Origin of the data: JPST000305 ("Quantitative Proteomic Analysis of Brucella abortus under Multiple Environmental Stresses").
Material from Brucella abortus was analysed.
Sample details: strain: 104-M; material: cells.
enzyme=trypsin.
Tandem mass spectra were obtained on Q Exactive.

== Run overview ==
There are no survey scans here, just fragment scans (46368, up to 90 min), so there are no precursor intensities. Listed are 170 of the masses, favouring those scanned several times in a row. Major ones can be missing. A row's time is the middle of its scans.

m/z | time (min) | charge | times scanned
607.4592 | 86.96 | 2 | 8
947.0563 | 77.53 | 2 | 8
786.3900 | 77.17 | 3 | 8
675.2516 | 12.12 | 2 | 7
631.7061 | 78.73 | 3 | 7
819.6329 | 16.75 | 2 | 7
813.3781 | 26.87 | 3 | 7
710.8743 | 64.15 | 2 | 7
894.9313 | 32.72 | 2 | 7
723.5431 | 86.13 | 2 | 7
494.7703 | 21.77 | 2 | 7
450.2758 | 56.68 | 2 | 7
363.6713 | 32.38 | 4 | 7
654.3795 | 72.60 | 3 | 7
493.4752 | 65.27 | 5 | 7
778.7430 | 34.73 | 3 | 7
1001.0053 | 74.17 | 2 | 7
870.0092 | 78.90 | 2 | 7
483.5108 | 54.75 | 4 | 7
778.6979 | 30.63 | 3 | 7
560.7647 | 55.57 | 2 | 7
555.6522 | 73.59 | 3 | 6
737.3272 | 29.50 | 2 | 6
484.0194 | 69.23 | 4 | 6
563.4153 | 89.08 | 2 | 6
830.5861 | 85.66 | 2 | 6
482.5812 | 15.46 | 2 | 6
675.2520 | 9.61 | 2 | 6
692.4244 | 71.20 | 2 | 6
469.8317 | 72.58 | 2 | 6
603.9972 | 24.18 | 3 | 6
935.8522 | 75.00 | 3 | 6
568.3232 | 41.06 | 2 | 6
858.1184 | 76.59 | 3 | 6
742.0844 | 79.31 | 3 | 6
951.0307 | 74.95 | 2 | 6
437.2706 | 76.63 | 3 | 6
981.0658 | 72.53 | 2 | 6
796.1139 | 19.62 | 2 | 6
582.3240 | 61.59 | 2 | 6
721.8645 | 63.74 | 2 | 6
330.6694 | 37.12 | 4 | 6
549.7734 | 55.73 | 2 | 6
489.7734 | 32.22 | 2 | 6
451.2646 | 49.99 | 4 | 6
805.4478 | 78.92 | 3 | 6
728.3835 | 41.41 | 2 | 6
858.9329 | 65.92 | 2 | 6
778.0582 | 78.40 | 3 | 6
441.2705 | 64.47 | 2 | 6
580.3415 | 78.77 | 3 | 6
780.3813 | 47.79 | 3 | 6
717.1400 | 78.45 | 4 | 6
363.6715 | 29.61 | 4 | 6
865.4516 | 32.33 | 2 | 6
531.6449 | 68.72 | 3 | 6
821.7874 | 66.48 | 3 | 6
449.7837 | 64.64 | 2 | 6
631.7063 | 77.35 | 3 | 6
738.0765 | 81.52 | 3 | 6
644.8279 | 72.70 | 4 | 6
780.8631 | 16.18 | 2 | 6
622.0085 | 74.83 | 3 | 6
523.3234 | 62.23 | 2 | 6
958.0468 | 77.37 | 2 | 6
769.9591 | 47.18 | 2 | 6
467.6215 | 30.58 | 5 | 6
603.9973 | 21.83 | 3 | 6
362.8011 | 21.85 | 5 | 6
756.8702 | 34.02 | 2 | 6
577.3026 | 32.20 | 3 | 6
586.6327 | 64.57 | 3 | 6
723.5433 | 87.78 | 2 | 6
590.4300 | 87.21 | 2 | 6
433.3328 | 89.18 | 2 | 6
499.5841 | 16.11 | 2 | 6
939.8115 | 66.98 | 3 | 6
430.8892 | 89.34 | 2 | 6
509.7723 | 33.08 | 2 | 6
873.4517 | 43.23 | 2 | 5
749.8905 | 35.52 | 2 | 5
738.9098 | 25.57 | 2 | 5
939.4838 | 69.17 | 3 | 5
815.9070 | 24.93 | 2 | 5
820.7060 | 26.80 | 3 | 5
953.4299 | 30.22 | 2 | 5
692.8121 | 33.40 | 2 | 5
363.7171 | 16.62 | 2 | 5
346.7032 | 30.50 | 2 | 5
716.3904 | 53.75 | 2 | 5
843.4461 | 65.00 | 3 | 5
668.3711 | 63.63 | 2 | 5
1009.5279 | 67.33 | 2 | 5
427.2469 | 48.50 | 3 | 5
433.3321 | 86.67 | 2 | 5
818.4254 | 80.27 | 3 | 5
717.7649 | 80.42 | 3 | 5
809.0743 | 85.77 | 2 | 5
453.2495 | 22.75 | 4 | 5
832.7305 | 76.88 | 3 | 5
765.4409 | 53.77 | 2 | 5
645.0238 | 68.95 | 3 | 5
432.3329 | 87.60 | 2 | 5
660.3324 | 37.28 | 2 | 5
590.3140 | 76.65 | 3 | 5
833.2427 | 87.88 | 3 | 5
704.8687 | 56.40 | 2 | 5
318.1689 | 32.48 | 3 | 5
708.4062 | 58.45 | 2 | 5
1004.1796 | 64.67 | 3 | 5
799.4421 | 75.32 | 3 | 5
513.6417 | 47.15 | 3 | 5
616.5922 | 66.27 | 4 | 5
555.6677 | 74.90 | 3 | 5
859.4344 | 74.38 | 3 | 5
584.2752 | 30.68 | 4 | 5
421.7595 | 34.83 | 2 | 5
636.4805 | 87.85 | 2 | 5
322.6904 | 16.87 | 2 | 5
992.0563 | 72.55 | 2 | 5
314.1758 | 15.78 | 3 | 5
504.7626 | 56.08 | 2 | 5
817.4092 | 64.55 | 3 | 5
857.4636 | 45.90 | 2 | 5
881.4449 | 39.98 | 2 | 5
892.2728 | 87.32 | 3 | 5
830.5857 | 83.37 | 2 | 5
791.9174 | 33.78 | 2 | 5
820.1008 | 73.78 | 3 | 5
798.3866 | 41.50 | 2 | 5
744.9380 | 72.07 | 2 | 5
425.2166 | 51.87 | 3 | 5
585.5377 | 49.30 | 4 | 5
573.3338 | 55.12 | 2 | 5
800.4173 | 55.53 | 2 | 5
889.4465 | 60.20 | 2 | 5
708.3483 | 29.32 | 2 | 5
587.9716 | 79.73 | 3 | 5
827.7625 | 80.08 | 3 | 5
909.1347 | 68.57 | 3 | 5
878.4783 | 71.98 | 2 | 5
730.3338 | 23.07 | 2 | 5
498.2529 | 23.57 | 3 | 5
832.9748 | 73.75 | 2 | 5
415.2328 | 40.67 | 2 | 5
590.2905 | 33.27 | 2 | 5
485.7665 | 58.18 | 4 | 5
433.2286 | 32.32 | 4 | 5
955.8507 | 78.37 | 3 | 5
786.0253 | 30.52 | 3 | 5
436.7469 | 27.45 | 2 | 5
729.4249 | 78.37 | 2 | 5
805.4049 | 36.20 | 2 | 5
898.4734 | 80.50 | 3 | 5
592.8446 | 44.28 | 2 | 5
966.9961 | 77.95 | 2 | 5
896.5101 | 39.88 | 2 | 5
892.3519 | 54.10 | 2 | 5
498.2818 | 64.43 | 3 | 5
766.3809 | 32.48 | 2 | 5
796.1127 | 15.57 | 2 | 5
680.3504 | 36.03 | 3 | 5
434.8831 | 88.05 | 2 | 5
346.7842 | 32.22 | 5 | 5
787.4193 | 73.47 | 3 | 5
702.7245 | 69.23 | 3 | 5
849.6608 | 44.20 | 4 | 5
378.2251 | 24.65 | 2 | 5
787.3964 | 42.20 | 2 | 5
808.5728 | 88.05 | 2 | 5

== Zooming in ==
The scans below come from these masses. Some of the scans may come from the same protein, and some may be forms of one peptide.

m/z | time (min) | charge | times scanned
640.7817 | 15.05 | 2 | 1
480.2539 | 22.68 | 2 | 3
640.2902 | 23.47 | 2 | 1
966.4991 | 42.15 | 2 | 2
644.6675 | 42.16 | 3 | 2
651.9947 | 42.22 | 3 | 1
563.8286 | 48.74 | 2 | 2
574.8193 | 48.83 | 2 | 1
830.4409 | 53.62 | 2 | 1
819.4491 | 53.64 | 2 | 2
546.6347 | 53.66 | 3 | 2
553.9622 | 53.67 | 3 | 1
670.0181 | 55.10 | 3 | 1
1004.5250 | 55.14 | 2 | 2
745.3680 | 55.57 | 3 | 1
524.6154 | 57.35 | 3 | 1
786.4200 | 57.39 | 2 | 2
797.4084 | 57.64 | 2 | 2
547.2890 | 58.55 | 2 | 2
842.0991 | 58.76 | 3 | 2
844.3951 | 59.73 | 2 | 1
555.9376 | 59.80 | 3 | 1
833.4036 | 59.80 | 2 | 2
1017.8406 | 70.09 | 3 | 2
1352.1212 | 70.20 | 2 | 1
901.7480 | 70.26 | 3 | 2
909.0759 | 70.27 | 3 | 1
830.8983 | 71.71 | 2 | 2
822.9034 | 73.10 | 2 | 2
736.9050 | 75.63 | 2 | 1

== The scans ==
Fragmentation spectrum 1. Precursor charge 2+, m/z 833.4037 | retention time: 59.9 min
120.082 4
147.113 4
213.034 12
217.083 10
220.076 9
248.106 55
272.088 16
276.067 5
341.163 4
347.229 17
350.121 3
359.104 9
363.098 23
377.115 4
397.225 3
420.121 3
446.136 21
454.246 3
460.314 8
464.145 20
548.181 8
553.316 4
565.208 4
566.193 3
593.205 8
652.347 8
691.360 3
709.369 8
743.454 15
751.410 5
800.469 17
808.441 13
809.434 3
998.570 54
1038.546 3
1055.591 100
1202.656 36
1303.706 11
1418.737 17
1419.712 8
Fragment ions:
147.113,y1
347.229,y3
460.314,y4
800.469,y7
998.570,y9
1055.591,y10
1202.656,y11
1303.706,y12
1418.737,y13
363.098,b3
464.145,b4
446.136,b4-H2O
593.205,b5-H2O
220.076,a2
217.083,int. DT
276.067,int. C[Carbamidomethyl]D
341.163,int. GPW
359.104,int. C[Carbamidomethyl]DT-H2O
377.115,int. C[Carbamidomethyl]DT
397.225,int. PWL
454.246,int. GPWL
652.347,int. PTGPWL
120.082,imm(F)
Proposed peptides:
#1 SC[Carbamidomethyl]DTFGPTGPWLVTK (99%)
From: Fumarylacetoacetate hydrolase family protein (BruAb1_0239, Q57FD8)

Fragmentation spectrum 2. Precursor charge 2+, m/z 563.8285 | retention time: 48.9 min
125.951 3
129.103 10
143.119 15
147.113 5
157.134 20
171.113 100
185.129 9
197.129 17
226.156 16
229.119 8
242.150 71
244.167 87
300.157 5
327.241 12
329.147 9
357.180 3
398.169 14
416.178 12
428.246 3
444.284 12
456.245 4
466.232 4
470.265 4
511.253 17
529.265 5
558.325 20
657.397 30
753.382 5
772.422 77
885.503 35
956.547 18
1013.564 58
Fragment ions:
147.113,y1
244.167,y2
444.284,y4
558.325,y5
657.397,y6
772.422,y7
885.503,y8
956.547,y9
1013.564,y10
171.113,b2
242.150,b3
470.265,b5
129.103,y1-H2O
226.156,y2-H2O
753.382,b8-NH3
143.119,a2
157.134,int. AL-CO
185.129,int. AL
229.119,int. LD
300.157,int. ALD
329.147,int. DVN
357.180,int. GALD
416.178,int. DVNS
Proposed peptides:
#1 LGALDVNSLPK (99%)
From: Fumarylacetoacetate hydrolase family protein (BruAb1_0239, Q57FD8)

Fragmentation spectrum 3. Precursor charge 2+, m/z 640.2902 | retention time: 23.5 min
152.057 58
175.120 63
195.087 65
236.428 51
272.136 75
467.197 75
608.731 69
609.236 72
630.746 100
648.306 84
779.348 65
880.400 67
Fragment ions:
175.120,y1
648.306,y6
779.348,y7
880.400,y8
Proposed peptides:
#1 VNGETMQNGSSR (90%)
From: Fumarylacetoacetate hydrolase family protein (BruAb1_0239, Q57FD8)

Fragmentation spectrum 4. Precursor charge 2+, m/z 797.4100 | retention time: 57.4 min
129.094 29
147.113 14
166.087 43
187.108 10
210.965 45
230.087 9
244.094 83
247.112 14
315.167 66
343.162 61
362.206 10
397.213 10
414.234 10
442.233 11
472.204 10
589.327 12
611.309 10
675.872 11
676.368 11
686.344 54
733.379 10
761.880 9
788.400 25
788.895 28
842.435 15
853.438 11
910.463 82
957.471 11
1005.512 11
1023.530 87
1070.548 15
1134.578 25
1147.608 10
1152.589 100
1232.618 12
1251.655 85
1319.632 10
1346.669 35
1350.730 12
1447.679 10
Fragment ions:
147.113,y1
362.206,y3
589.327,y6
853.438,y8
910.463,y9
1023.530,y10
1152.589,y11
1251.655,y12
1350.730,y13
675.872,y13^2
733.379,y14^2
761.880,y15^2
244.094,b3
343.162,b4
442.233,b5
1232.618,b13
1319.632,b14
1447.679,b15
1134.578,y11-H2O
315.167,a4
414.234,a5
788.400,precursor-H2O^2
788.895,precursor-NH3^2
676.368,y13^2 isotope
Proposed peptides:
#1 AGDVVELGIEGLGSQK and a sodium ion in place of a proton (+21.982 Da), position not fixed by the fragments (90%)
From: Fumarylacetoacetate hydrolase family protein (BruAb1_0239, Q57FD8)

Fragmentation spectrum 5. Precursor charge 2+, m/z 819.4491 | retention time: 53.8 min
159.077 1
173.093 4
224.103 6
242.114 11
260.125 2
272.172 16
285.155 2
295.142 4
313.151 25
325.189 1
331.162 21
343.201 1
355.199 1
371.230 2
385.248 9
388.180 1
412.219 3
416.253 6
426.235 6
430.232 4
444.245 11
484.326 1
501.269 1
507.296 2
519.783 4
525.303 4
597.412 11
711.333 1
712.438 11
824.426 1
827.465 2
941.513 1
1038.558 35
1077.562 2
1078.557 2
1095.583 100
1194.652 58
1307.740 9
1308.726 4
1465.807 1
Fragment ions:
272.172,y2
484.326,y4
597.412,y5
712.438,y6
827.465,y7
941.513,y8
1038.558,y9
519.783,y9^2
1095.583,y10
1194.652,y11
1307.740,y12
1465.807,y14
173.093,b2
260.125,b3
331.162,b4
444.245,b5
1078.557,y10-NH3
242.114,b3-H2O
313.151,b4-H2O
426.235,b5-H2O
525.303,b6-H2O
416.253,a5
159.077,int. SA
371.230,int. SAIV
Proposed peptides:
#1 ATSAIVGPNDDLVIPR (99%)
From: Fumarylacetoacetate hydrolase family protein (BruAb1_0239, Q57FD8)

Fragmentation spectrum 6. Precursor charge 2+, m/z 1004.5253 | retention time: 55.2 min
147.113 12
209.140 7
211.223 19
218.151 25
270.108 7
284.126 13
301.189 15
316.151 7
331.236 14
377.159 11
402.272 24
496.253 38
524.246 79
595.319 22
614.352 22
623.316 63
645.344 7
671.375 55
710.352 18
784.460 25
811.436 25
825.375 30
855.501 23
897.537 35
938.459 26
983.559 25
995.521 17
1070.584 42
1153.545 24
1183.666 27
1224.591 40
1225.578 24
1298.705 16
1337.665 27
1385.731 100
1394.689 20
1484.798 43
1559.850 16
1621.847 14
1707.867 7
Fragment ions:
147.113,y1
218.151,y2
331.236,y3
402.272,y4
614.352,y6
671.375,y7
784.460,y8
855.501,y9
983.559,y11
1070.584,y12
1183.666,y13
1298.705,y14
1385.731,y15
1484.798,y16
1621.847,y17
811.436,y17^2
316.151,b3
524.246,b5
623.316,b6
710.352,b7
825.375,b8
938.459,b9
1153.545,b12
1224.591,b13
1337.665,b14
1394.689,b15
496.253,a5
595.319,a6
995.521,precursor-H2O^2
270.108,int. GPD
284.126,int. PDA
Proposed peptides:
#1 DLSAHVSDLSGAALGPDALAK (99%)
From: Fumarylacetoacetate hydrolase family protein (BruAb1_0239, Q57FD8)

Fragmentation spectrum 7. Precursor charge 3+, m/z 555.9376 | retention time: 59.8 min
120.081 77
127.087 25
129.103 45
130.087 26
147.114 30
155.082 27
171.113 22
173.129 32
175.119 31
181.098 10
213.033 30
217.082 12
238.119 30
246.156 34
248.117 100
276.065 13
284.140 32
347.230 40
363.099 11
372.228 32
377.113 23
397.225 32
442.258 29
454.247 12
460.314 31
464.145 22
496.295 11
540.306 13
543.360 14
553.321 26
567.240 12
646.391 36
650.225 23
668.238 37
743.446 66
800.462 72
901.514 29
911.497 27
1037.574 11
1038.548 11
The same neutral mass as scan 1, at another charge and at about the same time. Shared peaks include scan 1's b3, b4, y1, y3, y4 and y7.
Fragment ions:
147.114,y1
347.230,y3
460.314,y4
646.391,y5
743.446,y6
372.228,y6^2
800.462,y7
901.514,y8
363.099,b3
464.145,b4
668.238,b6
129.103,y1-H2O
130.087,y1-NH3
442.258,y8-H2O^2
1037.574,y10-H2O
650.225,b6-H2O
127.087,int. GP-CO
155.082,int. GP
217.082,int. DT
276.065,int. C[Carbamidomethyl]D
284.140,int. PW
377.113,int. C[Carbamidomethyl]DT
397.225,int. PWL
454.247,int. GPWL
496.295,int. PWLV
120.081,imm(F)
Proposed peptides:
#1 SC[Carbamidomethyl]DTFGPTGPWLVTK (99%)
From: Fumarylacetoacetate hydrolase family protein (BruAb1_0239, Q57FD8)

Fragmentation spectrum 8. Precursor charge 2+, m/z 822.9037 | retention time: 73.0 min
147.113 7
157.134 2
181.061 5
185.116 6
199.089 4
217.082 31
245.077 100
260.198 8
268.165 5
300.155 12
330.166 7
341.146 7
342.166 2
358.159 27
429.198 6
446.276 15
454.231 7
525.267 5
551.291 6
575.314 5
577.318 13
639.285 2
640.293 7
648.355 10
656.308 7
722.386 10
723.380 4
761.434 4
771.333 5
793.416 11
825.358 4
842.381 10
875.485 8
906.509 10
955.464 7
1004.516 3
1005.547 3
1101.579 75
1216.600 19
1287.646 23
Fragment ions:
147.113,y1
260.198,y2
446.276,y3
577.318,y4
648.355,y5
761.434,y6
875.485,y7
1004.516,y8
1101.579,y9
551.291,y9^2
1216.600,y10
1287.646,y11
245.077,b2
358.159,b3
429.198,b4
217.082,a2
330.166,a3
300.155,int. IAD
341.146,int. PEN
454.231,int. PENL
525.267,int. PENLA
656.308,int. PENLAM
Proposed peptides:
#1 DEIADPENLAMWLK (99%)
From: Fumarylacetoacetate hydrolase family protein (BruAb1_0239, Q57FD8)

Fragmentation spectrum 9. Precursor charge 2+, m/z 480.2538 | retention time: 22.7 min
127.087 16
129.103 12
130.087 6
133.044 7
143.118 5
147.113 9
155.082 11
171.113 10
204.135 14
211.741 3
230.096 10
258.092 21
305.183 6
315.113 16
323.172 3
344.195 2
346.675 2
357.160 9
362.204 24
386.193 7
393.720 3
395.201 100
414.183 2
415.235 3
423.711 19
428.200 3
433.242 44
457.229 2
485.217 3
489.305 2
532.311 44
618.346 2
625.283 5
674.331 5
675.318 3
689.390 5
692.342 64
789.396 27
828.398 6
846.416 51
Fragment ions:
147.113,y1
204.135,y2
305.183,y3
362.204,y4
433.242,y5
532.311,y6
692.342,y7
346.675,y7^2
789.396,y8
395.201,y8^2
846.416,y9
423.711,y9^2
171.113,b2
428.200,b4
129.103,y1-H2O
130.087,y1-NH3
344.195,y4-H2O
415.235,y5-H2O
674.331,y7-H2O
675.318,y7-NH3
386.193,y8-H2O^2
828.398,y9-H2O
143.118,a2
127.087,int. GP-CO
155.082,int. GP
230.096,int. PC[Carbamidomethyl]-CO
258.092,int. PC[Carbamidomethyl]
315.113,int. GPC[Carbamidomethyl]
357.160,int. PC[Carbamidomethyl]V
414.183,int. GPC[Carbamidomethyl]V
485.217,int. PC[Carbamidomethyl]VAG
133.044,imm(C(cam))
Proposed peptides:
#1 IGPC[Carbamidomethyl]VAGTGK (99%)
From: Fumarylacetoacetate hydrolase family protein (BruAb1_0239, Q57FD8)

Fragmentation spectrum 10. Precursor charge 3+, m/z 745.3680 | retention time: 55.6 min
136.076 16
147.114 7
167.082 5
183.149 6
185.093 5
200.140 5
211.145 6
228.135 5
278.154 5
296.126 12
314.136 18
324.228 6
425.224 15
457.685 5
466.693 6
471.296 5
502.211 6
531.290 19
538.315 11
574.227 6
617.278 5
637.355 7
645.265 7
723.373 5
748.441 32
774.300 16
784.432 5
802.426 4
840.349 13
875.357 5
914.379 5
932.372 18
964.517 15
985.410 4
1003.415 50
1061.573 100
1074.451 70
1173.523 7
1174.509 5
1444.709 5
Fragment ions:
147.114,y1
278.154,y2
425.224,y3
748.441,y6
964.517,y8
1061.573,y9
531.290,y9^2
574.227,b5
645.265,b6
774.300,b7
875.357,b8
932.372,b9
466.693,b9^2
1003.415,b10
502.211,b10^2
1074.451,b11
1173.523,b12
457.685,b9-H2O^2
985.410,b10-H2O
167.082,int. PS-H2O
183.149,int. PI-CO
185.093,int. PS
211.145,int. PI
296.126,int. PSE-H2O
314.136,int. PSE
324.228,int. PII
471.296,int. PIIF
637.355,int. PSEPII
136.076,imm(Y)
Proposed peptides:
#1 YSDHAAETGAAVPSEPIIFMK (99%)
From: Fumarylacetoacetate hydrolase family protein (BruAb1_0239, Q57FD8)

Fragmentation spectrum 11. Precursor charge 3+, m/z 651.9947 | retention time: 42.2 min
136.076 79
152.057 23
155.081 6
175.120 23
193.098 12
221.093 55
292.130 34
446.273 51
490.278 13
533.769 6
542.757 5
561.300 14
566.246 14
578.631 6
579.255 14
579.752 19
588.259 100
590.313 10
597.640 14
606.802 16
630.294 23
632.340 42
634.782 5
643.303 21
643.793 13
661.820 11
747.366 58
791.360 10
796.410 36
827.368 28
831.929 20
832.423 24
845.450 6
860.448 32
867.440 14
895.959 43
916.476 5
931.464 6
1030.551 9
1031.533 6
Fragment ions:
175.120,y1
446.273,y4
561.300,y5
632.340,y6
747.366,y7
860.448,y8
1030.551,y10
796.410,y15^2
831.929,y16^2
867.440,y17^2
578.631,y17^3
895.959,y18^2
597.640,y18^3
221.093,b2
292.130,b3
827.368,b8
661.820,b13^2
193.098,a2
155.081,int. PG
136.076,imm(Y)
832.423,y16^2 isotope
Proposed peptides:
#1 YGAAGQEKPGLLDADGTIR + a sodium ion in place of a proton (+21.982 Da) (site open) (90%)
From: Fumarylacetoacetate hydrolase family protein (BruAb1_0239, Q57FD8)

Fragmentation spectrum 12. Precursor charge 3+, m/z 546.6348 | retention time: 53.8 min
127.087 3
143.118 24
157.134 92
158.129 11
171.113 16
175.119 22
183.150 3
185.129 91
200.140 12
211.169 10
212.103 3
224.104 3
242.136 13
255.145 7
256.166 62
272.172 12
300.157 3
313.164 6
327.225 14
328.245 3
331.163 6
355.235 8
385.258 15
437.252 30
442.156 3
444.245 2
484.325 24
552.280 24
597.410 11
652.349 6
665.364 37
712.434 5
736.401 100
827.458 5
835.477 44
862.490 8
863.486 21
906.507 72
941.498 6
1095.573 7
The same neutral mass as scan 5, at another charge and at about the same time. Shared peaks include that scan's b5, y2, y4, y5, y6, y7, y8 and y10.
Fragment ions:
175.119,y1
272.172,y2
385.258,y3
484.325,y4
597.410,y5
712.434,y6
827.458,y7
941.498,y8
1095.573,y10
331.163,b4
444.245,b5
255.145,y2-NH3
Proposed peptides:
#1 ATSAIVGPNDDLVIPR (90%)
From: Fumarylacetoacetate hydrolase family protein (BruAb1_0239, Q57FD8)
Apparently also in the isolation window: ALAVALDYVR (2+), giving b2 185.129, b3 256.166, b4 355.235, y3 437.252, y4 552.280, y5 665.364, y6 736.401, y8 906.507

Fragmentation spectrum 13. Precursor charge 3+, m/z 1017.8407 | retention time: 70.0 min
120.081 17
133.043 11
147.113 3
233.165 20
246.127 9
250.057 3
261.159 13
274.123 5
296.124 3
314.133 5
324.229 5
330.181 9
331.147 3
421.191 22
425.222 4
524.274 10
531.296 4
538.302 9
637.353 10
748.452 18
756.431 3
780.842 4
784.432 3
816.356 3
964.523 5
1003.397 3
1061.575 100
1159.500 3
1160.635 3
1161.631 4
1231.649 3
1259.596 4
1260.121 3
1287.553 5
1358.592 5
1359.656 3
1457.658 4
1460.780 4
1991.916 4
Relative to scan 10, the neutral mass is about 817.42 Da heavier. The peaks in common include scan 10's y1, y3, y6, y8, y9 and y9^2.
Fragment ions:
147.113,y1
425.222,y3
538.302,y4
748.452,y6
964.523,y8
1061.575,y9
531.296,y9^2
1160.635,y10
1460.780,y14
1259.596,y24^2
261.159,b2
421.191,b3
233.165,a2
246.127,int. IC[Carbamidomethyl]-CO
274.123,int. IC[Carbamidomethyl]
296.124,int. PSE-H2O
314.133,int. PSE
324.229,int. PII
524.274,int. PSEPI
637.353,int. PSEPII
120.081,imm(F)
133.043,imm(C(cam))
1161.631,y10 isotope
Proposed peptides:
#1 FIC[Carbamidomethyl]IGLNYSDHAAETGAAVPSEPIIFMK (90%)
From: Fumarylacetoacetate hydrolase family protein (BruAb1_0239, Q57FD8)

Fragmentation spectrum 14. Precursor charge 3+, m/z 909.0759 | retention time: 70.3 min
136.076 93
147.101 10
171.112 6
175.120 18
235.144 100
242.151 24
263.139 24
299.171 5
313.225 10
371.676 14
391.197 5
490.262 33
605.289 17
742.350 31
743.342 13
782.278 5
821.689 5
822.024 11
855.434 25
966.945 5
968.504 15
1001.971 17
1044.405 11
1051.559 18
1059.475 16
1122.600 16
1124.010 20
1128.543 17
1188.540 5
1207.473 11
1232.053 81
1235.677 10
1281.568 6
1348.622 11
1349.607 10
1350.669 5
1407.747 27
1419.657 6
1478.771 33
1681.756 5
Fragment ions:
175.120,y1
391.197,y3
490.262,y4
605.289,y5
742.350,y6
371.676,y6^2
855.434,y7
968.504,y8
1128.543,y9
1348.622,y11
1419.657,y12
1001.971,y17^2
1059.475,y18^2
1124.010,y19^2
1188.540,y20^2
1232.053,y21^2
1281.568,y22^2
263.139,b2
1044.405,b9
1207.473,b10
235.144,a2
171.112,int. VA
136.076,imm(Y)
Proposed peptides:
#1 YVSEEDALDYVAGYC[Carbamidomethyl]IIHDVSER + a sodium ion in place of a proton (+21.982 Da) (site open) (90%)
From: Fumarylacetoacetate hydrolase family protein (BruAb1_0239, Q57FD8)

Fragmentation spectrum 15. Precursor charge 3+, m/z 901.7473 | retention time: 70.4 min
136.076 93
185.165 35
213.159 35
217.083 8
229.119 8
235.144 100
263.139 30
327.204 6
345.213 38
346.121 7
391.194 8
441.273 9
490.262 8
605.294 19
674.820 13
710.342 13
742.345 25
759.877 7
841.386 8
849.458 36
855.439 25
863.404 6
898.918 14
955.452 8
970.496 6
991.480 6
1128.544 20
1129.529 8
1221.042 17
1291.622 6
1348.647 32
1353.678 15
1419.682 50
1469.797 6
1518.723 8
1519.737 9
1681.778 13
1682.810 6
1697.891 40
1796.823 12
Compared with scan 14, the neutral mass is about 21.99 Da lighter. Recurring here: that scan's y3, y4, y5, y6, y7, y9, y11 and y12. Shifted by that mass, divided by the ion's charge: scan 14's y21^2 to 1221.042.
Fragment ions:
391.194,y3
490.262,y4
605.294,y5
742.345,y6
855.439,y7
1128.544,y9
1291.622,y10
1348.647,y11
674.820,y11^2
1419.682,y12
710.342,y12^2
1518.723,y13
759.877,y13^2
1681.778,y14
1796.823,y15
898.918,y15^2
955.452,y16^2
1221.042,y21^2
263.139,b2
235.144,a2
217.083,int. SE
229.119,int. LD
136.076,imm(Y)
1519.737,y13 isotope
Proposed peptides:
#1 YVSEEDALDYVAGYC[Carbamidomethyl]IIHDVSER (99%)
From: Fumarylacetoacetate hydrolase family protein (BruAb1_0239, Q57FD8)

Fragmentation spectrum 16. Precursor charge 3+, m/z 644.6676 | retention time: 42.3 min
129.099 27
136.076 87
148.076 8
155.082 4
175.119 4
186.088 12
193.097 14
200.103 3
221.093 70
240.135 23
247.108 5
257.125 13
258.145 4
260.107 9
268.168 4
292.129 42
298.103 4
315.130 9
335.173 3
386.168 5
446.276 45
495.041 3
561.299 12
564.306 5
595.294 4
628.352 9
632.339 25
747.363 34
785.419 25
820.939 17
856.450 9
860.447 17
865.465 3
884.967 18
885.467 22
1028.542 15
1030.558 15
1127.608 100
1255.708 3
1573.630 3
Compared with scan 11, the neutral mass is about 21.98 Da lighter. Shared peaks include scan 11's b3, y1, y4, y5, y6, y7, y8 and y10. Shifted by that mass, divided by the ion's charge: that scan's y15^2 to 785.419, y16^2 to 820.939, y17^2 to 856.450, y18^2 to 884.967.
Fragment ions:
175.119,y1
446.276,y4
561.299,y5
632.339,y6
747.363,y7
860.447,y8
1030.558,y10
1127.608,y11
564.306,y11^2
1255.708,y12
628.352,y12^2
785.419,y15^2
820.939,y16^2
856.450,y17^2
884.967,y18^2
221.093,b2
292.129,b3
193.097,a2
155.082,int. PG
186.088,int. GQ
200.103,int. GAA
240.135,int. EK-H2O
257.125,int. AGQ
258.145,int. EK
268.168,int. PGL
315.130,int. GQE
386.168,int. AGQE
136.076,imm(Y)
885.467,y18^2 isotope
Proposed peptides:
#1 YGAAGQEKPGLLDADGTIR (99%)
From: Fumarylacetoacetate hydrolase family protein (BruAb1_0239, Q57FD8)

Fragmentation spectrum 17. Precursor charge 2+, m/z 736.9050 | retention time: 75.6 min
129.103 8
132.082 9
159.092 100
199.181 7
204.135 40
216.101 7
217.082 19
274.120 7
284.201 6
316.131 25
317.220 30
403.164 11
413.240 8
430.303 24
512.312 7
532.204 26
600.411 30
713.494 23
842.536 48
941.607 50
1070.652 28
Fragment ions:
204.135,y2
317.220,y3
430.303,y4
600.411,y6
713.494,y7
842.536,y8
941.607,y9
1070.652,y10
217.082,b2
403.164,b3
532.204,b4
129.103,y1-H2O
284.201,int. LGI
316.131,int. WE
413.240,int. ELGI
159.092,imm(W)
Proposed peptides:
#1 TDWEVELGIIIGK (99%)
From: Fumarylacetoacetate hydrolase family protein (BruAb1_0239, Q57FD8)

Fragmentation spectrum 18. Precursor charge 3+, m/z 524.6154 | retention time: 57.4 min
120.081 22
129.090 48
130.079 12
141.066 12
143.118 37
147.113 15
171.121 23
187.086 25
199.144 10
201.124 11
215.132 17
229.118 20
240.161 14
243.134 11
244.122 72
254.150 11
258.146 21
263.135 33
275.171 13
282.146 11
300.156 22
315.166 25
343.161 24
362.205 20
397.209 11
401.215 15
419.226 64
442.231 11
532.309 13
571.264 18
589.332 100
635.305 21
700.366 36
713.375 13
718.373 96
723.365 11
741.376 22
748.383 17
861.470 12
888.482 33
Compared with scan 4, this peptide measures about 21.98 Da lighter. Shared peaks include that scan's b4, b5, y1, y3 and y6. Shifted by that mass: scan 4's y9 to 888.482.
Fragment ions:
147.113,y1
275.171,y2
362.205,y3
419.226,y4
532.309,y5
589.332,y6
718.373,y7
888.482,y9
343.161,b4
442.231,b5
741.376,b8
258.146,y2-NH3
401.215,y4-H2O
700.366,y7-H2O
713.375,y14-H2O^2
723.365,b8-H2O
315.166,a4
199.144,int. VV
201.124,int. VE-CO
229.118,int. VE
243.134,int. EL
282.146,int. ELG-H2O
300.156,int. ELG
Proposed peptides:
#1 AGDVVELGIEGLGSQK (99%)
From: Fumarylacetoacetate hydrolase family protein (BruAb1_0239, Q57FD8)

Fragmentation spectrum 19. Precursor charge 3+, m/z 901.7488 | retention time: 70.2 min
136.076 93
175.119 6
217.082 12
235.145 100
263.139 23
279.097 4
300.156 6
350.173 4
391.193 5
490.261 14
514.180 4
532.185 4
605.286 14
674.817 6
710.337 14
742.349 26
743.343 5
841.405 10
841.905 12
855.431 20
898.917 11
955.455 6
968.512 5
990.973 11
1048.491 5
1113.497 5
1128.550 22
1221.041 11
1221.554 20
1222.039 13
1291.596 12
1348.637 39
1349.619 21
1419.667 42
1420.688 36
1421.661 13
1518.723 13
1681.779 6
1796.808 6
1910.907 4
The same precursor as scan 15 and at about the same time. Recurring here: that scan's y12, y12^2, y13, y14, y15, y15^2, y16^2 and y21^2.
Fragment ions:
175.119,y1
391.193,y3
490.261,y4
605.286,y5
742.349,y6
855.431,y7
968.512,y8
1128.550,y9
1291.596,y10
1348.637,y11
674.817,y11^2
1419.667,y12
710.337,y12^2
1518.723,y13
1681.779,y14
841.405,y14^2
1796.808,y15
898.917,y15^2
955.455,y16^2
990.973,y17^2
1048.491,y18^2
1221.041,y21^2
263.139,b2
350.173,b3
235.145,a2
217.082,int. SE
279.097,int. DY
300.156,int. DAL
136.076,imm(Y)
841.905,y14^2 isotope
Proposed peptides:
#1 YVSEEDALDYVAGYC[Carbamidomethyl]IIHDVSER (99%)
From: Fumarylacetoacetate hydrolase family protein (BruAb1_0239, Q57FD8)

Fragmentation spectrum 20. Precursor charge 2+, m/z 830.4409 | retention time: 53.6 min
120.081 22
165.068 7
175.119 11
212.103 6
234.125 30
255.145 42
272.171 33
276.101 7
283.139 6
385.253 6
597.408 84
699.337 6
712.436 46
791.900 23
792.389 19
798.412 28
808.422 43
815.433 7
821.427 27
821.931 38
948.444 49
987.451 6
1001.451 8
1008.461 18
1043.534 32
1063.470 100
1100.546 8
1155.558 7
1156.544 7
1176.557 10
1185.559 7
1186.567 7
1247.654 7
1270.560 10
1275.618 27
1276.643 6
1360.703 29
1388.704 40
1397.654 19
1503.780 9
Fragment ions: no assignments
Proposed peptides: no confident match

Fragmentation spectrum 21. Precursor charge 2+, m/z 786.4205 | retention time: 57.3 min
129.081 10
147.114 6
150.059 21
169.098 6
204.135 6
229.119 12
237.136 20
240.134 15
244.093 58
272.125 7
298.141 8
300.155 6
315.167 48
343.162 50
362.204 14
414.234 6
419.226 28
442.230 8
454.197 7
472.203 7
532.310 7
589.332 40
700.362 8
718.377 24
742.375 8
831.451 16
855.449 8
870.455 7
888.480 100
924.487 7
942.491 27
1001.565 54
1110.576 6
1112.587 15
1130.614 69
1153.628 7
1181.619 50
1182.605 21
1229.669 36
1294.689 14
The same neutral mass as scan 18, in a different charge state and at about the same time. Recurring here: that scan's b5, y1, y3, y4, y5, y6, y7 and y9.
Fragment ions:
147.114,y1
362.204,y3
419.226,y4
532.310,y5
589.332,y6
718.377,y7
831.451,y8
888.480,y9
1001.565,y10
1130.614,y11
1229.669,y12
244.093,b3
343.162,b4
442.230,b5
700.362,y7-H2O
1112.587,y11-H2O
315.167,a4
414.234,a5
229.119,int. VE
272.125,int. GDV
300.155,int. ELG
Proposed peptides:
#1 AGDVVELGIEGLGSQK (99%)
From: Fumarylacetoacetate hydrolase family protein (BruAb1_0239, Q57FD8)

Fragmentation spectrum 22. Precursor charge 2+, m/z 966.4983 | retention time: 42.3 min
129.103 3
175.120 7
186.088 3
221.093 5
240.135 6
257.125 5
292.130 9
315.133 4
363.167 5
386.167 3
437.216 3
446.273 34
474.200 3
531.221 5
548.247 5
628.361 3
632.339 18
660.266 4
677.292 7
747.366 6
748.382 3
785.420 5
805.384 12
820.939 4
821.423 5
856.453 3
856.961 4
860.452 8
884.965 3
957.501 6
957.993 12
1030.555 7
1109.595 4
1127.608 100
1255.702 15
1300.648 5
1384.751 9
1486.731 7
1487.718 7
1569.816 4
The same neutral mass as scan 16, at another charge and at about the same time. Recurring here: scan 16's y10, y11, y12, y12^2, y15^2, y16^2, y17^2 and y18^2.
Fragment ions:
175.120,y1
446.273,y4
632.339,y6
747.366,y7
860.452,y8
1030.555,y10
1127.608,y11
1255.702,y12
628.361,y12^2
1384.751,y13
1569.816,y15
785.420,y15^2
820.939,y16^2
856.453,y17^2
884.965,y18^2
221.093,b2
292.130,b3
363.167,b4
548.247,b6
677.292,b7
805.384,b8
1300.648,b13
1486.731,b15
1109.595,y11-H2O
531.221,b6-NH3
660.266,b7-NH3
957.501,precursor-H2O^2
957.993,precursor-NH3^2
186.088,int. GQ
257.125,int. AGQ
315.133,int. GQE
386.167,int. AGQE
856.961,y17^2 isotope
Proposed peptides:
#1 YGAAGQEKPGLLDADGTIR (99%)
From: Fumarylacetoacetate hydrolase family protein (BruAb1_0239, Q57FD8)

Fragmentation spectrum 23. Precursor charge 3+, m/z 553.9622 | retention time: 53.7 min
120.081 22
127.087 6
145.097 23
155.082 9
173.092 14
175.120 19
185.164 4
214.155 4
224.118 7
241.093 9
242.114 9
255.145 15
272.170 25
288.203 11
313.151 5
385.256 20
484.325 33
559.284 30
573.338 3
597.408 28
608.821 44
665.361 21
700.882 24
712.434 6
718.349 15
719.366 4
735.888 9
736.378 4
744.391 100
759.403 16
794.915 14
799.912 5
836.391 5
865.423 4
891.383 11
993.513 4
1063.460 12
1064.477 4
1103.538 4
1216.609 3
Compared with scan 5, this peptide measures about 21.98 Da heavier. Recurring here: that scan's b2, y2, y4, y5 and y6. Shifted by that mass: that scan's y11 to 1216.609.
Fragment ions:
175.120,y1
272.170,y2
385.256,y3
484.325,y4
597.408,y5
712.434,y6
559.284,y10^2
1216.609,y11
608.821,y11^2
665.361,y12^2
700.882,y13^2
744.391,y14^2
794.915,y15^2
173.092,b2
1063.460,b11
255.145,y2-NH3
735.888,y14-NH3^2
155.082,b2-H2O
242.114,b3-H2O
313.151,b4-H2O
145.097,a2
Proposed peptides:
#1 ATSAIVGPNDDLVIPR and a sodium ion in place of a proton (+21.982 Da), position not fixed by the fragments (90%)
From: Fumarylacetoacetate hydrolase family protein (BruAb1_0239, Q57FD8)

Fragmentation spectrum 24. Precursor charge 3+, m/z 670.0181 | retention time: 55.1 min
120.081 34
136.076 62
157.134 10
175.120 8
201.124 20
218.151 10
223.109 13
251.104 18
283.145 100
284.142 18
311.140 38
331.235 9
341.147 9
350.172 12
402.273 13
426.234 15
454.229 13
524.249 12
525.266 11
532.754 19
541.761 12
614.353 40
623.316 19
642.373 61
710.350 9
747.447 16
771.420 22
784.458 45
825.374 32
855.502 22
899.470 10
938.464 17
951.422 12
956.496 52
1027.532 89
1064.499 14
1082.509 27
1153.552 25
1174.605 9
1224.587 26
The same neutral mass as scan 6, in a different charge state and at about the same time. Recurring here: scan 6's b12, b13, y2, y3, y4, y6, y8 and y9.
Fragment ions:
218.151,y2
331.235,y3
402.273,y4
614.353,y6
784.458,y8
855.502,y9
524.249,b5
623.316,b6
710.350,b7
825.374,b8
938.464,b9
1082.509,b11
541.761,b11^2
1153.552,b12
1224.587,b13
1064.499,b11-H2O
532.754,b11-H2O^2
201.124,a2
341.147,int. GPDA
Proposed peptides:
#1 DLSAHVSDLSGAALGPDALAK (99%)
From: Fumarylacetoacetate hydrolase family protein (BruAb1_0239, Q57FD8)
Apparently also in the isolation window: YFAGQEPWALR (2+), giving y1 175.120, b2 311.140, y5 642.373, y6 771.420, y7 899.470, y8 956.496, y9 1027.532, y10 1174.605

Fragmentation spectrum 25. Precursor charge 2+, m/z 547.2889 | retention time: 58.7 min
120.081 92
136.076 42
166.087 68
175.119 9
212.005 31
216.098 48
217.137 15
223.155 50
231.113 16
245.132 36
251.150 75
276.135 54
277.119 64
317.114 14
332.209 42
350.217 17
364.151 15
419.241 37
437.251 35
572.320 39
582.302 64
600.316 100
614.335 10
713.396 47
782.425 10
Fragment ions:
166.087,y1
251.150,b2
350.217,b3
437.251,b4
600.316,b5
713.396,b6
276.135,y2-H2O
277.119,y2-NH3
364.151,y3-NH3
332.209,b3-H2O
419.241,b4-H2O
582.302,b5-H2O
782.425,b7-H2O
223.155,a2
572.320,a5
216.098,int. SQ
120.081,imm(F)
136.076,imm(Y)
Proposed peptides:
#1 HLVSYLSQF (99%)
From: Fumarylacetoacetate hydrolase family protein (BruAb1_0239, Q57FD8)

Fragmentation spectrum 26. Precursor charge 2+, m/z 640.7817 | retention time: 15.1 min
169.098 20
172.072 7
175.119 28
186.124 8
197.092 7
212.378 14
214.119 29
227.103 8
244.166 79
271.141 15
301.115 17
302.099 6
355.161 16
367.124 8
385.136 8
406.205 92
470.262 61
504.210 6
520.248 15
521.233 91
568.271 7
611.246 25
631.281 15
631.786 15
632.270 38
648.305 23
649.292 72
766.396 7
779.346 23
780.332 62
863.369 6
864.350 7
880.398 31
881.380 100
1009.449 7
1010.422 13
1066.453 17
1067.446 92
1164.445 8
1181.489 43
Compared with scan 3, this peptide measures about 0.98 Da heavier. Recurring here: scan 3's y1. Shifted by that mass: scan 3's y6 to 649.292, y7 to 780.332, y8 to 881.380.
Fragment ions:
175.119,y1
406.205,y4
521.233,y5
649.292,y6
780.332,y7
881.380,y8
1010.422,y9
1067.446,y10
1181.489,y11
214.119,b2
271.141,b3
632.270,b6
504.210,y5-NH3
631.281,y6-H2O
863.369,y8-H2O
864.350,y8-NH3
197.092,b2-NH3
186.124,a2
172.072,int. NG
301.115,int. NGE
Proposed peptides:
#1 VNGETMQN[Deamidated]GSSR (98%)
From: Fumarylacetoacetate hydrolase family protein (BruAb1_0239, Q57FD8)

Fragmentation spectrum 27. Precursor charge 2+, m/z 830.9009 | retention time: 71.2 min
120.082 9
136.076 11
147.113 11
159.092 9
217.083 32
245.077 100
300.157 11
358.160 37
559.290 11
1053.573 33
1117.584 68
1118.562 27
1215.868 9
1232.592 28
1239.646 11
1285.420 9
Compared with scan 8, the neutral mass is about 15.99 Da heavier. Recurring here: scan 8's b2, b3 and y1. Shifted by that mass, divided by the ion's charge: scan 8's y9 to 1117.584, y9^2 to 559.290, y10 to 1232.592.
Fragment ions:
147.113,y1
1117.584,y9
559.290,y9^2
1232.592,y10
245.077,b2
358.160,b3
1053.573,y9-CH4SO
1239.646,y11-CH4SO
217.083,a2
300.157,int. IAD
159.092,imm(W)
Proposed peptides:
#1 DEIADPENLAM[Oxidation]WLK (90%)
From: Fumarylacetoacetate hydrolase family protein (BruAb1_0239, Q57FD8)

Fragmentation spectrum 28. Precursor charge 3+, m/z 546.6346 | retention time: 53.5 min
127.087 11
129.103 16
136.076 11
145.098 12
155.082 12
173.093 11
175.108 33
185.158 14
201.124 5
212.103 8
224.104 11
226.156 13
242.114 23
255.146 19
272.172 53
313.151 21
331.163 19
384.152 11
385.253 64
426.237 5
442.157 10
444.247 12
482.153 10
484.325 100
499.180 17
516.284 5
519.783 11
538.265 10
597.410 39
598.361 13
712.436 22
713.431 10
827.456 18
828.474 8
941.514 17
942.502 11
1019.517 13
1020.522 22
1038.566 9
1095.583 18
Same precursor as scan 12 and at about the same time. Recurring here: that scan's y2, y3, y4, y5, y6, y7, y8 and y10.
Fragment ions:
272.172,y2
385.253,y3
484.325,y4
597.410,y5
712.436,y6
827.456,y7
941.514,y8
1038.566,y9
519.783,y9^2
1095.583,y10
173.093,b2
331.163,b4
444.247,b5
255.146,y2-NH3
155.082,b2-H2O
242.114,b3-H2O
313.151,b4-H2O
426.237,b5-H2O
145.098,a2
212.103,int. PN
384.152,int. GPND
442.157,int. PNDD
Proposed peptides:
#1 ATSAIVGPNDDLVIPR (99%)
From: Fumarylacetoacetate hydrolase family protein (BruAb1_0239, Q57FD8)

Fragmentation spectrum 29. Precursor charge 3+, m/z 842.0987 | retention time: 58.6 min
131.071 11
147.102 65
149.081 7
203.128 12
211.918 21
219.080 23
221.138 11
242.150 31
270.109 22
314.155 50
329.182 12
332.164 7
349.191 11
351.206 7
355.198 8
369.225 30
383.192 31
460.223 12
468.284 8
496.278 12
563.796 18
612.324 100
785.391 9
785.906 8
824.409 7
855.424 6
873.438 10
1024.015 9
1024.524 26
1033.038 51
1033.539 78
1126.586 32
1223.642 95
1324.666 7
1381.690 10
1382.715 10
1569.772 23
Fragment ions:
369.225,y3
873.438,y8
1126.586,y11
563.796,y11^2
1223.642,y12
612.324,y12^2
1569.772,y16
785.391,y16^2
1033.038,y21^2
219.080,b2
332.164,b3
460.223,b4
1024.015,y21-H2O^2
314.155,b3-H2O
1024.524,b10-H2O
242.150,int. LQ
270.109,int. PGD
329.182,int. SLQ
383.192,int. PGDI
496.278,int. PGDII
1033.539,y21^2 isotope
Proposed peptides:
#1 MSLQPGDIISTGTPPGVGMGMKPPR (90%)
From: Fumarylacetoacetate hydrolase family protein (BruAb1_0239, Q57FD8)

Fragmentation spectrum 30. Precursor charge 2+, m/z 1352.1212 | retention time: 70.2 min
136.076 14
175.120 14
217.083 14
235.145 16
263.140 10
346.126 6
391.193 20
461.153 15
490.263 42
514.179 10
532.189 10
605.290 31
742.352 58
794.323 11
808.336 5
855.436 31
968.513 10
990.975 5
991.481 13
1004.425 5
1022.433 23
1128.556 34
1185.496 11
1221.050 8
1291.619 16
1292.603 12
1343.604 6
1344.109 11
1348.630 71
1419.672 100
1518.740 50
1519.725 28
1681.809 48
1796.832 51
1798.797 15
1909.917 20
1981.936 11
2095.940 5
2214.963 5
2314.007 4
The same neutral mass as scan 19, in a different charge state and at about the same time. Recurring here: that scan's y10, y11, y12, y13, y14, y15, y17^2 and y21^2.
Fragment ions:
175.120,y1
391.193,y3
490.263,y4
605.290,y5
742.352,y6
855.436,y7
968.513,y8
1128.556,y9
1291.619,y10
1348.630,y11
1419.672,y12
1518.740,y13
1681.809,y14
1796.832,y15
1909.917,y16
990.975,y17^2
1221.050,y21^2
263.140,b2
794.323,b7
1022.433,b9
1185.496,b10
1004.425,b9-H2O
235.145,a2
1343.604,precursor-NH3^2
217.083,int. SE
346.126,int. SEE
461.153,int. SEED
136.076,imm(Y)
1344.109,precursor-NH3^2 isotope
Proposed peptides:
#1 YVSEEDALDYVAGYC[Carbamidomethyl]IIHDVSER (99%)
From: Fumarylacetoacetate hydrolase family protein (BruAb1_0239, Q57FD8)

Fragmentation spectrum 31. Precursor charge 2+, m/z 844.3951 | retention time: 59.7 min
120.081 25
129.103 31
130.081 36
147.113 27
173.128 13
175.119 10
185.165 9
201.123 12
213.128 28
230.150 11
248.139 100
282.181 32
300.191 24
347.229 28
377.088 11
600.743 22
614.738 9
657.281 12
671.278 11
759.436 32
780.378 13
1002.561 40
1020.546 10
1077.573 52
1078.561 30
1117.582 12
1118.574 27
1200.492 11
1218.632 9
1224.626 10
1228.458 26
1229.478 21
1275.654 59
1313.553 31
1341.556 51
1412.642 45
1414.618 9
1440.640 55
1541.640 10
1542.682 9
Fragment ions: no assignments
Proposed peptides: unknown

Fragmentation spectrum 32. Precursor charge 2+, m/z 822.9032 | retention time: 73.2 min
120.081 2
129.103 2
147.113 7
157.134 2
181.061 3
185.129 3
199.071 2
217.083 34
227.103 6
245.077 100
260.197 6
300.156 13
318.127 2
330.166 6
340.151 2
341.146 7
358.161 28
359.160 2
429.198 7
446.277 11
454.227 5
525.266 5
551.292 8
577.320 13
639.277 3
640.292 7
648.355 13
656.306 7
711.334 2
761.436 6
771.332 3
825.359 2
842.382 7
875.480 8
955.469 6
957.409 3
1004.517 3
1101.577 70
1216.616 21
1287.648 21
The same precursor as scan 8 and at about the same time. Shared peaks include that scan's y4, y5, y6, y7, y8, y9, y9^2 and y11.
Fragment ions:
147.113,y1
260.197,y2
446.277,y3
577.320,y4
648.355,y5
761.436,y6
875.480,y7
1004.517,y8
1101.577,y9
551.292,y9^2
1287.648,y11
245.077,b2
358.161,b3
429.198,b4
129.103,y1-H2O
340.151,b3-H2O
217.083,a2
330.166,a3
157.134,int. IA-CO
185.129,int. IA
227.103,int. PE
300.156,int. IAD
318.127,int. MW
341.146,int. PEN
454.227,int. PENL
525.266,int. PENLA
656.306,int. PENLAM
Proposed peptides:
#1 DEIADPENLAMWLK (99%)
From: Fumarylacetoacetate hydrolase family protein (BruAb1_0239, Q57FD8)

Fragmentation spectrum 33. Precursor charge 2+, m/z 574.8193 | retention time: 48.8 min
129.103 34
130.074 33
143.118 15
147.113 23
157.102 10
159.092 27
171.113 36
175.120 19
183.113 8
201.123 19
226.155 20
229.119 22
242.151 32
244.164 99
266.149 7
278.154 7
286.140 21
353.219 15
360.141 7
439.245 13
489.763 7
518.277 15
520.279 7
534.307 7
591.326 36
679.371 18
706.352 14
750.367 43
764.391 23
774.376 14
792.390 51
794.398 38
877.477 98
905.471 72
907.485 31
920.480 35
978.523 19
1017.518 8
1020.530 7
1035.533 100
Against scan 2, the neutral mass is about 21.98 Da heavier. The peaks in common include that scan's b2, b3, y1 and y2. Moved by the same mass: that scan's y7 to 794.398, y8 to 907.485, y9 to 978.523, y10 to 1035.533.
Fragment ions:
147.113,y1
244.164,y2
794.398,y7
907.485,y8
978.523,y9
489.763,y9^2
1035.533,y10
518.277,y10^2
171.113,b2
242.151,b3
792.390,b8
905.471,b9
129.103,y1-H2O
226.155,y2-H2O
1017.518,y10-H2O
774.376,b8-H2O
143.118,a2
764.391,a8
877.477,a9
183.113,int. SL-H2O
201.123,int. SL
Proposed peptides:
#1 LGALDVNSLPK plus a sodium ion in place of a proton (+21.982 Da), site not determined (90%)
From: Fumarylacetoacetate hydrolase family protein (BruAb1_0239, Q57FD8)

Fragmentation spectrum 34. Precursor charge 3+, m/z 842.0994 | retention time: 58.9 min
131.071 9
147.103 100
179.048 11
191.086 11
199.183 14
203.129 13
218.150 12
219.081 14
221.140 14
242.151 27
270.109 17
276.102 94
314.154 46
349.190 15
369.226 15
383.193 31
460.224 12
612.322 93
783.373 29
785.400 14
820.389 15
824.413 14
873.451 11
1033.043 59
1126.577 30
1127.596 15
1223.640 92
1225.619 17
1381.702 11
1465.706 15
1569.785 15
Same precursor as scan 29 and at about the same time. The peaks in common include scan 29's y3, y8, y11, y12, y12^2, y16, y16^2 and y21^2.
Fragment ions:
369.226,y3
873.451,y8
1126.577,y11
1223.640,y12
612.322,y12^2
1381.702,y14
1569.785,y16
785.400,y16^2
1033.043,y21^2
219.081,b2
460.224,b4
1465.706,y15-NH3
314.154,b3-H2O
824.413,b8-H2O
191.086,a2
242.151,int. LQ
270.109,int. PGD
383.193,int. PGDI
Proposed peptides:
#1 MSLQPGDIISTGTPPGVGMGMKPPR (90%)
From: Fumarylacetoacetate hydrolase family protein (BruAb1_0239, Q57FD8)

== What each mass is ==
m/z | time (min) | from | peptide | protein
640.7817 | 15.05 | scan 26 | VNGETMQN[Deamidated]GSSR | Fumarylacetoacetate hydrolase family protein (Q57FD8)
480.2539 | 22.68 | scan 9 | IGPC[Carbamidomethyl]VAGTGK | Fumarylacetoacetate hydrolase family protein (Q57FD8)
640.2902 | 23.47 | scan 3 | VNGETMQNGSSR | Fumarylacetoacetate hydrolase family protein (Q57FD8)
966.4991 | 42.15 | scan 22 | YGAAGQEKPGLLDADGTIR | Fumarylacetoacetate hydrolase family protein (Q57FD8)
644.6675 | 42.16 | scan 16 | YGAAGQEKPGLLDADGTIR | Fumarylacetoacetate hydrolase family protein (Q57FD8)
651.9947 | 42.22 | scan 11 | YGAAGQEKPGLLDADGTIR and a sodium ion in place of a proton (+21.982 Da), position not fixed by the fragments | Fumarylacetoacetate hydrolase family protein (Q57FD8)
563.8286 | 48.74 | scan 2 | LGALDVNSLPK | Fumarylacetoacetate hydrolase family protein (Q57FD8)
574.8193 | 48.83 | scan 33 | LGALDVNSLPK with a sodium ion in place of a proton (+21.982 Da); the site is not settled | Fumarylacetoacetate hydrolase family protein (Q57FD8)
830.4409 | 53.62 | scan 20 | not assigned | -
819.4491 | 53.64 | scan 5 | ATSAIVGPNDDLVIPR | Fumarylacetoacetate hydrolase family protein (Q57FD8)
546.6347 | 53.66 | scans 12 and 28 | ATSAIVGPNDDLVIPR | Fumarylacetoacetate hydrolase family protein (Q57FD8)
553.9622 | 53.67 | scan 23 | ATSAIVGPNDDLVIPR with a sodium ion in place of a proton (+21.982 Da); the site is not settled | Fumarylacetoacetate hydrolase family protein (Q57FD8)
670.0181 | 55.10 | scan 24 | DLSAHVSDLSGAALGPDALAK | Fumarylacetoacetate hydrolase family protein (Q57FD8)
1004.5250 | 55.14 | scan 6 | DLSAHVSDLSGAALGPDALAK | Fumarylacetoacetate hydrolase family protein (Q57FD8)
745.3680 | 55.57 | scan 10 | YSDHAAETGAAVPSEPIIFMK | Fumarylacetoacetate hydrolase family protein (Q57FD8)
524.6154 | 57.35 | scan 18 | AGDVVELGIEGLGSQK | Fumarylacetoacetate hydrolase family protein (Q57FD8)
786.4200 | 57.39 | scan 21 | AGDVVELGIEGLGSQK | Fumarylacetoacetate hydrolase family protein (Q57FD8)
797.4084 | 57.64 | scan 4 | AGDVVELGIEGLGSQK + a sodium ion in place of a proton (+21.982 Da) (site open) | Fumarylacetoacetate hydrolase family protein (Q57FD8)
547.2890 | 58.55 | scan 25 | HLVSYLSQF | Fumarylacetoacetate hydrolase family protein (Q57FD8)
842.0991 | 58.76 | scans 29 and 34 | MSLQPGDIISTGTPPGVGMGMKPPR | Fumarylacetoacetate hydrolase family protein (Q57FD8)
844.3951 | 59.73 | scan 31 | not assigned | -
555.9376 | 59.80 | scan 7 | SC[Carbamidomethyl]DTFGPTGPWLVTK | Fumarylacetoacetate hydrolase family protein (Q57FD8)
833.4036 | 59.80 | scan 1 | SC[Carbamidomethyl]DTFGPTGPWLVTK | Fumarylacetoacetate hydrolase family protein (Q57FD8)
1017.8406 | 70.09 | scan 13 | FIC[Carbamidomethyl]IGLNYSDHAAETGAAVPSEPIIFMK | Fumarylacetoacetate hydrolase family protein (Q57FD8)
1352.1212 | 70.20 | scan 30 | YVSEEDALDYVAGYC[Carbamidomethyl]IIHDVSER | Fumarylacetoacetate hydrolase family protein (Q57FD8)
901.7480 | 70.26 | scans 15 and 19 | YVSEEDALDYVAGYC[Carbamidomethyl]IIHDVSER | Fumarylacetoacetate hydrolase family protein (Q57FD8)
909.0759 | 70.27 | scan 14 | YVSEEDALDYVAGYC[Carbamidomethyl]IIHDVSER with a sodium ion in place of a proton (+21.982 Da); the site is not settled | Fumarylacetoacetate hydrolase family protein (Q57FD8)
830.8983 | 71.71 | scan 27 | DEIADPENLAM[Oxidation]WLK | Fumarylacetoacetate hydrolase family protein (Q57FD8)
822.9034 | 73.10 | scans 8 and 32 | DEIADPENLAMWLK | Fumarylacetoacetate hydrolase family protein (Q57FD8)
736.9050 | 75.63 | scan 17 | TDWEVELGIIIGK | Fumarylacetoacetate hydrolase family protein (Q57FD8)

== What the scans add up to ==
- Scans 1, 2, 3, 4, 5, 6, 7, 8, 9, 10, 11, 12, 13, 14, 15, 16, 17, 18, 19, 21, 22, 23, 24, 25, 26, 27, 28, 29, 30, 32, 33 and 34: 15 peptides of Fumarylacetoacetate hydrolase family protein (BruAb1_0239, Q57FD8). These scans cover residues 6-56, 63-116, 121-133, 137-159, 174-214, 222-255 and 259-274 of its 281 residues.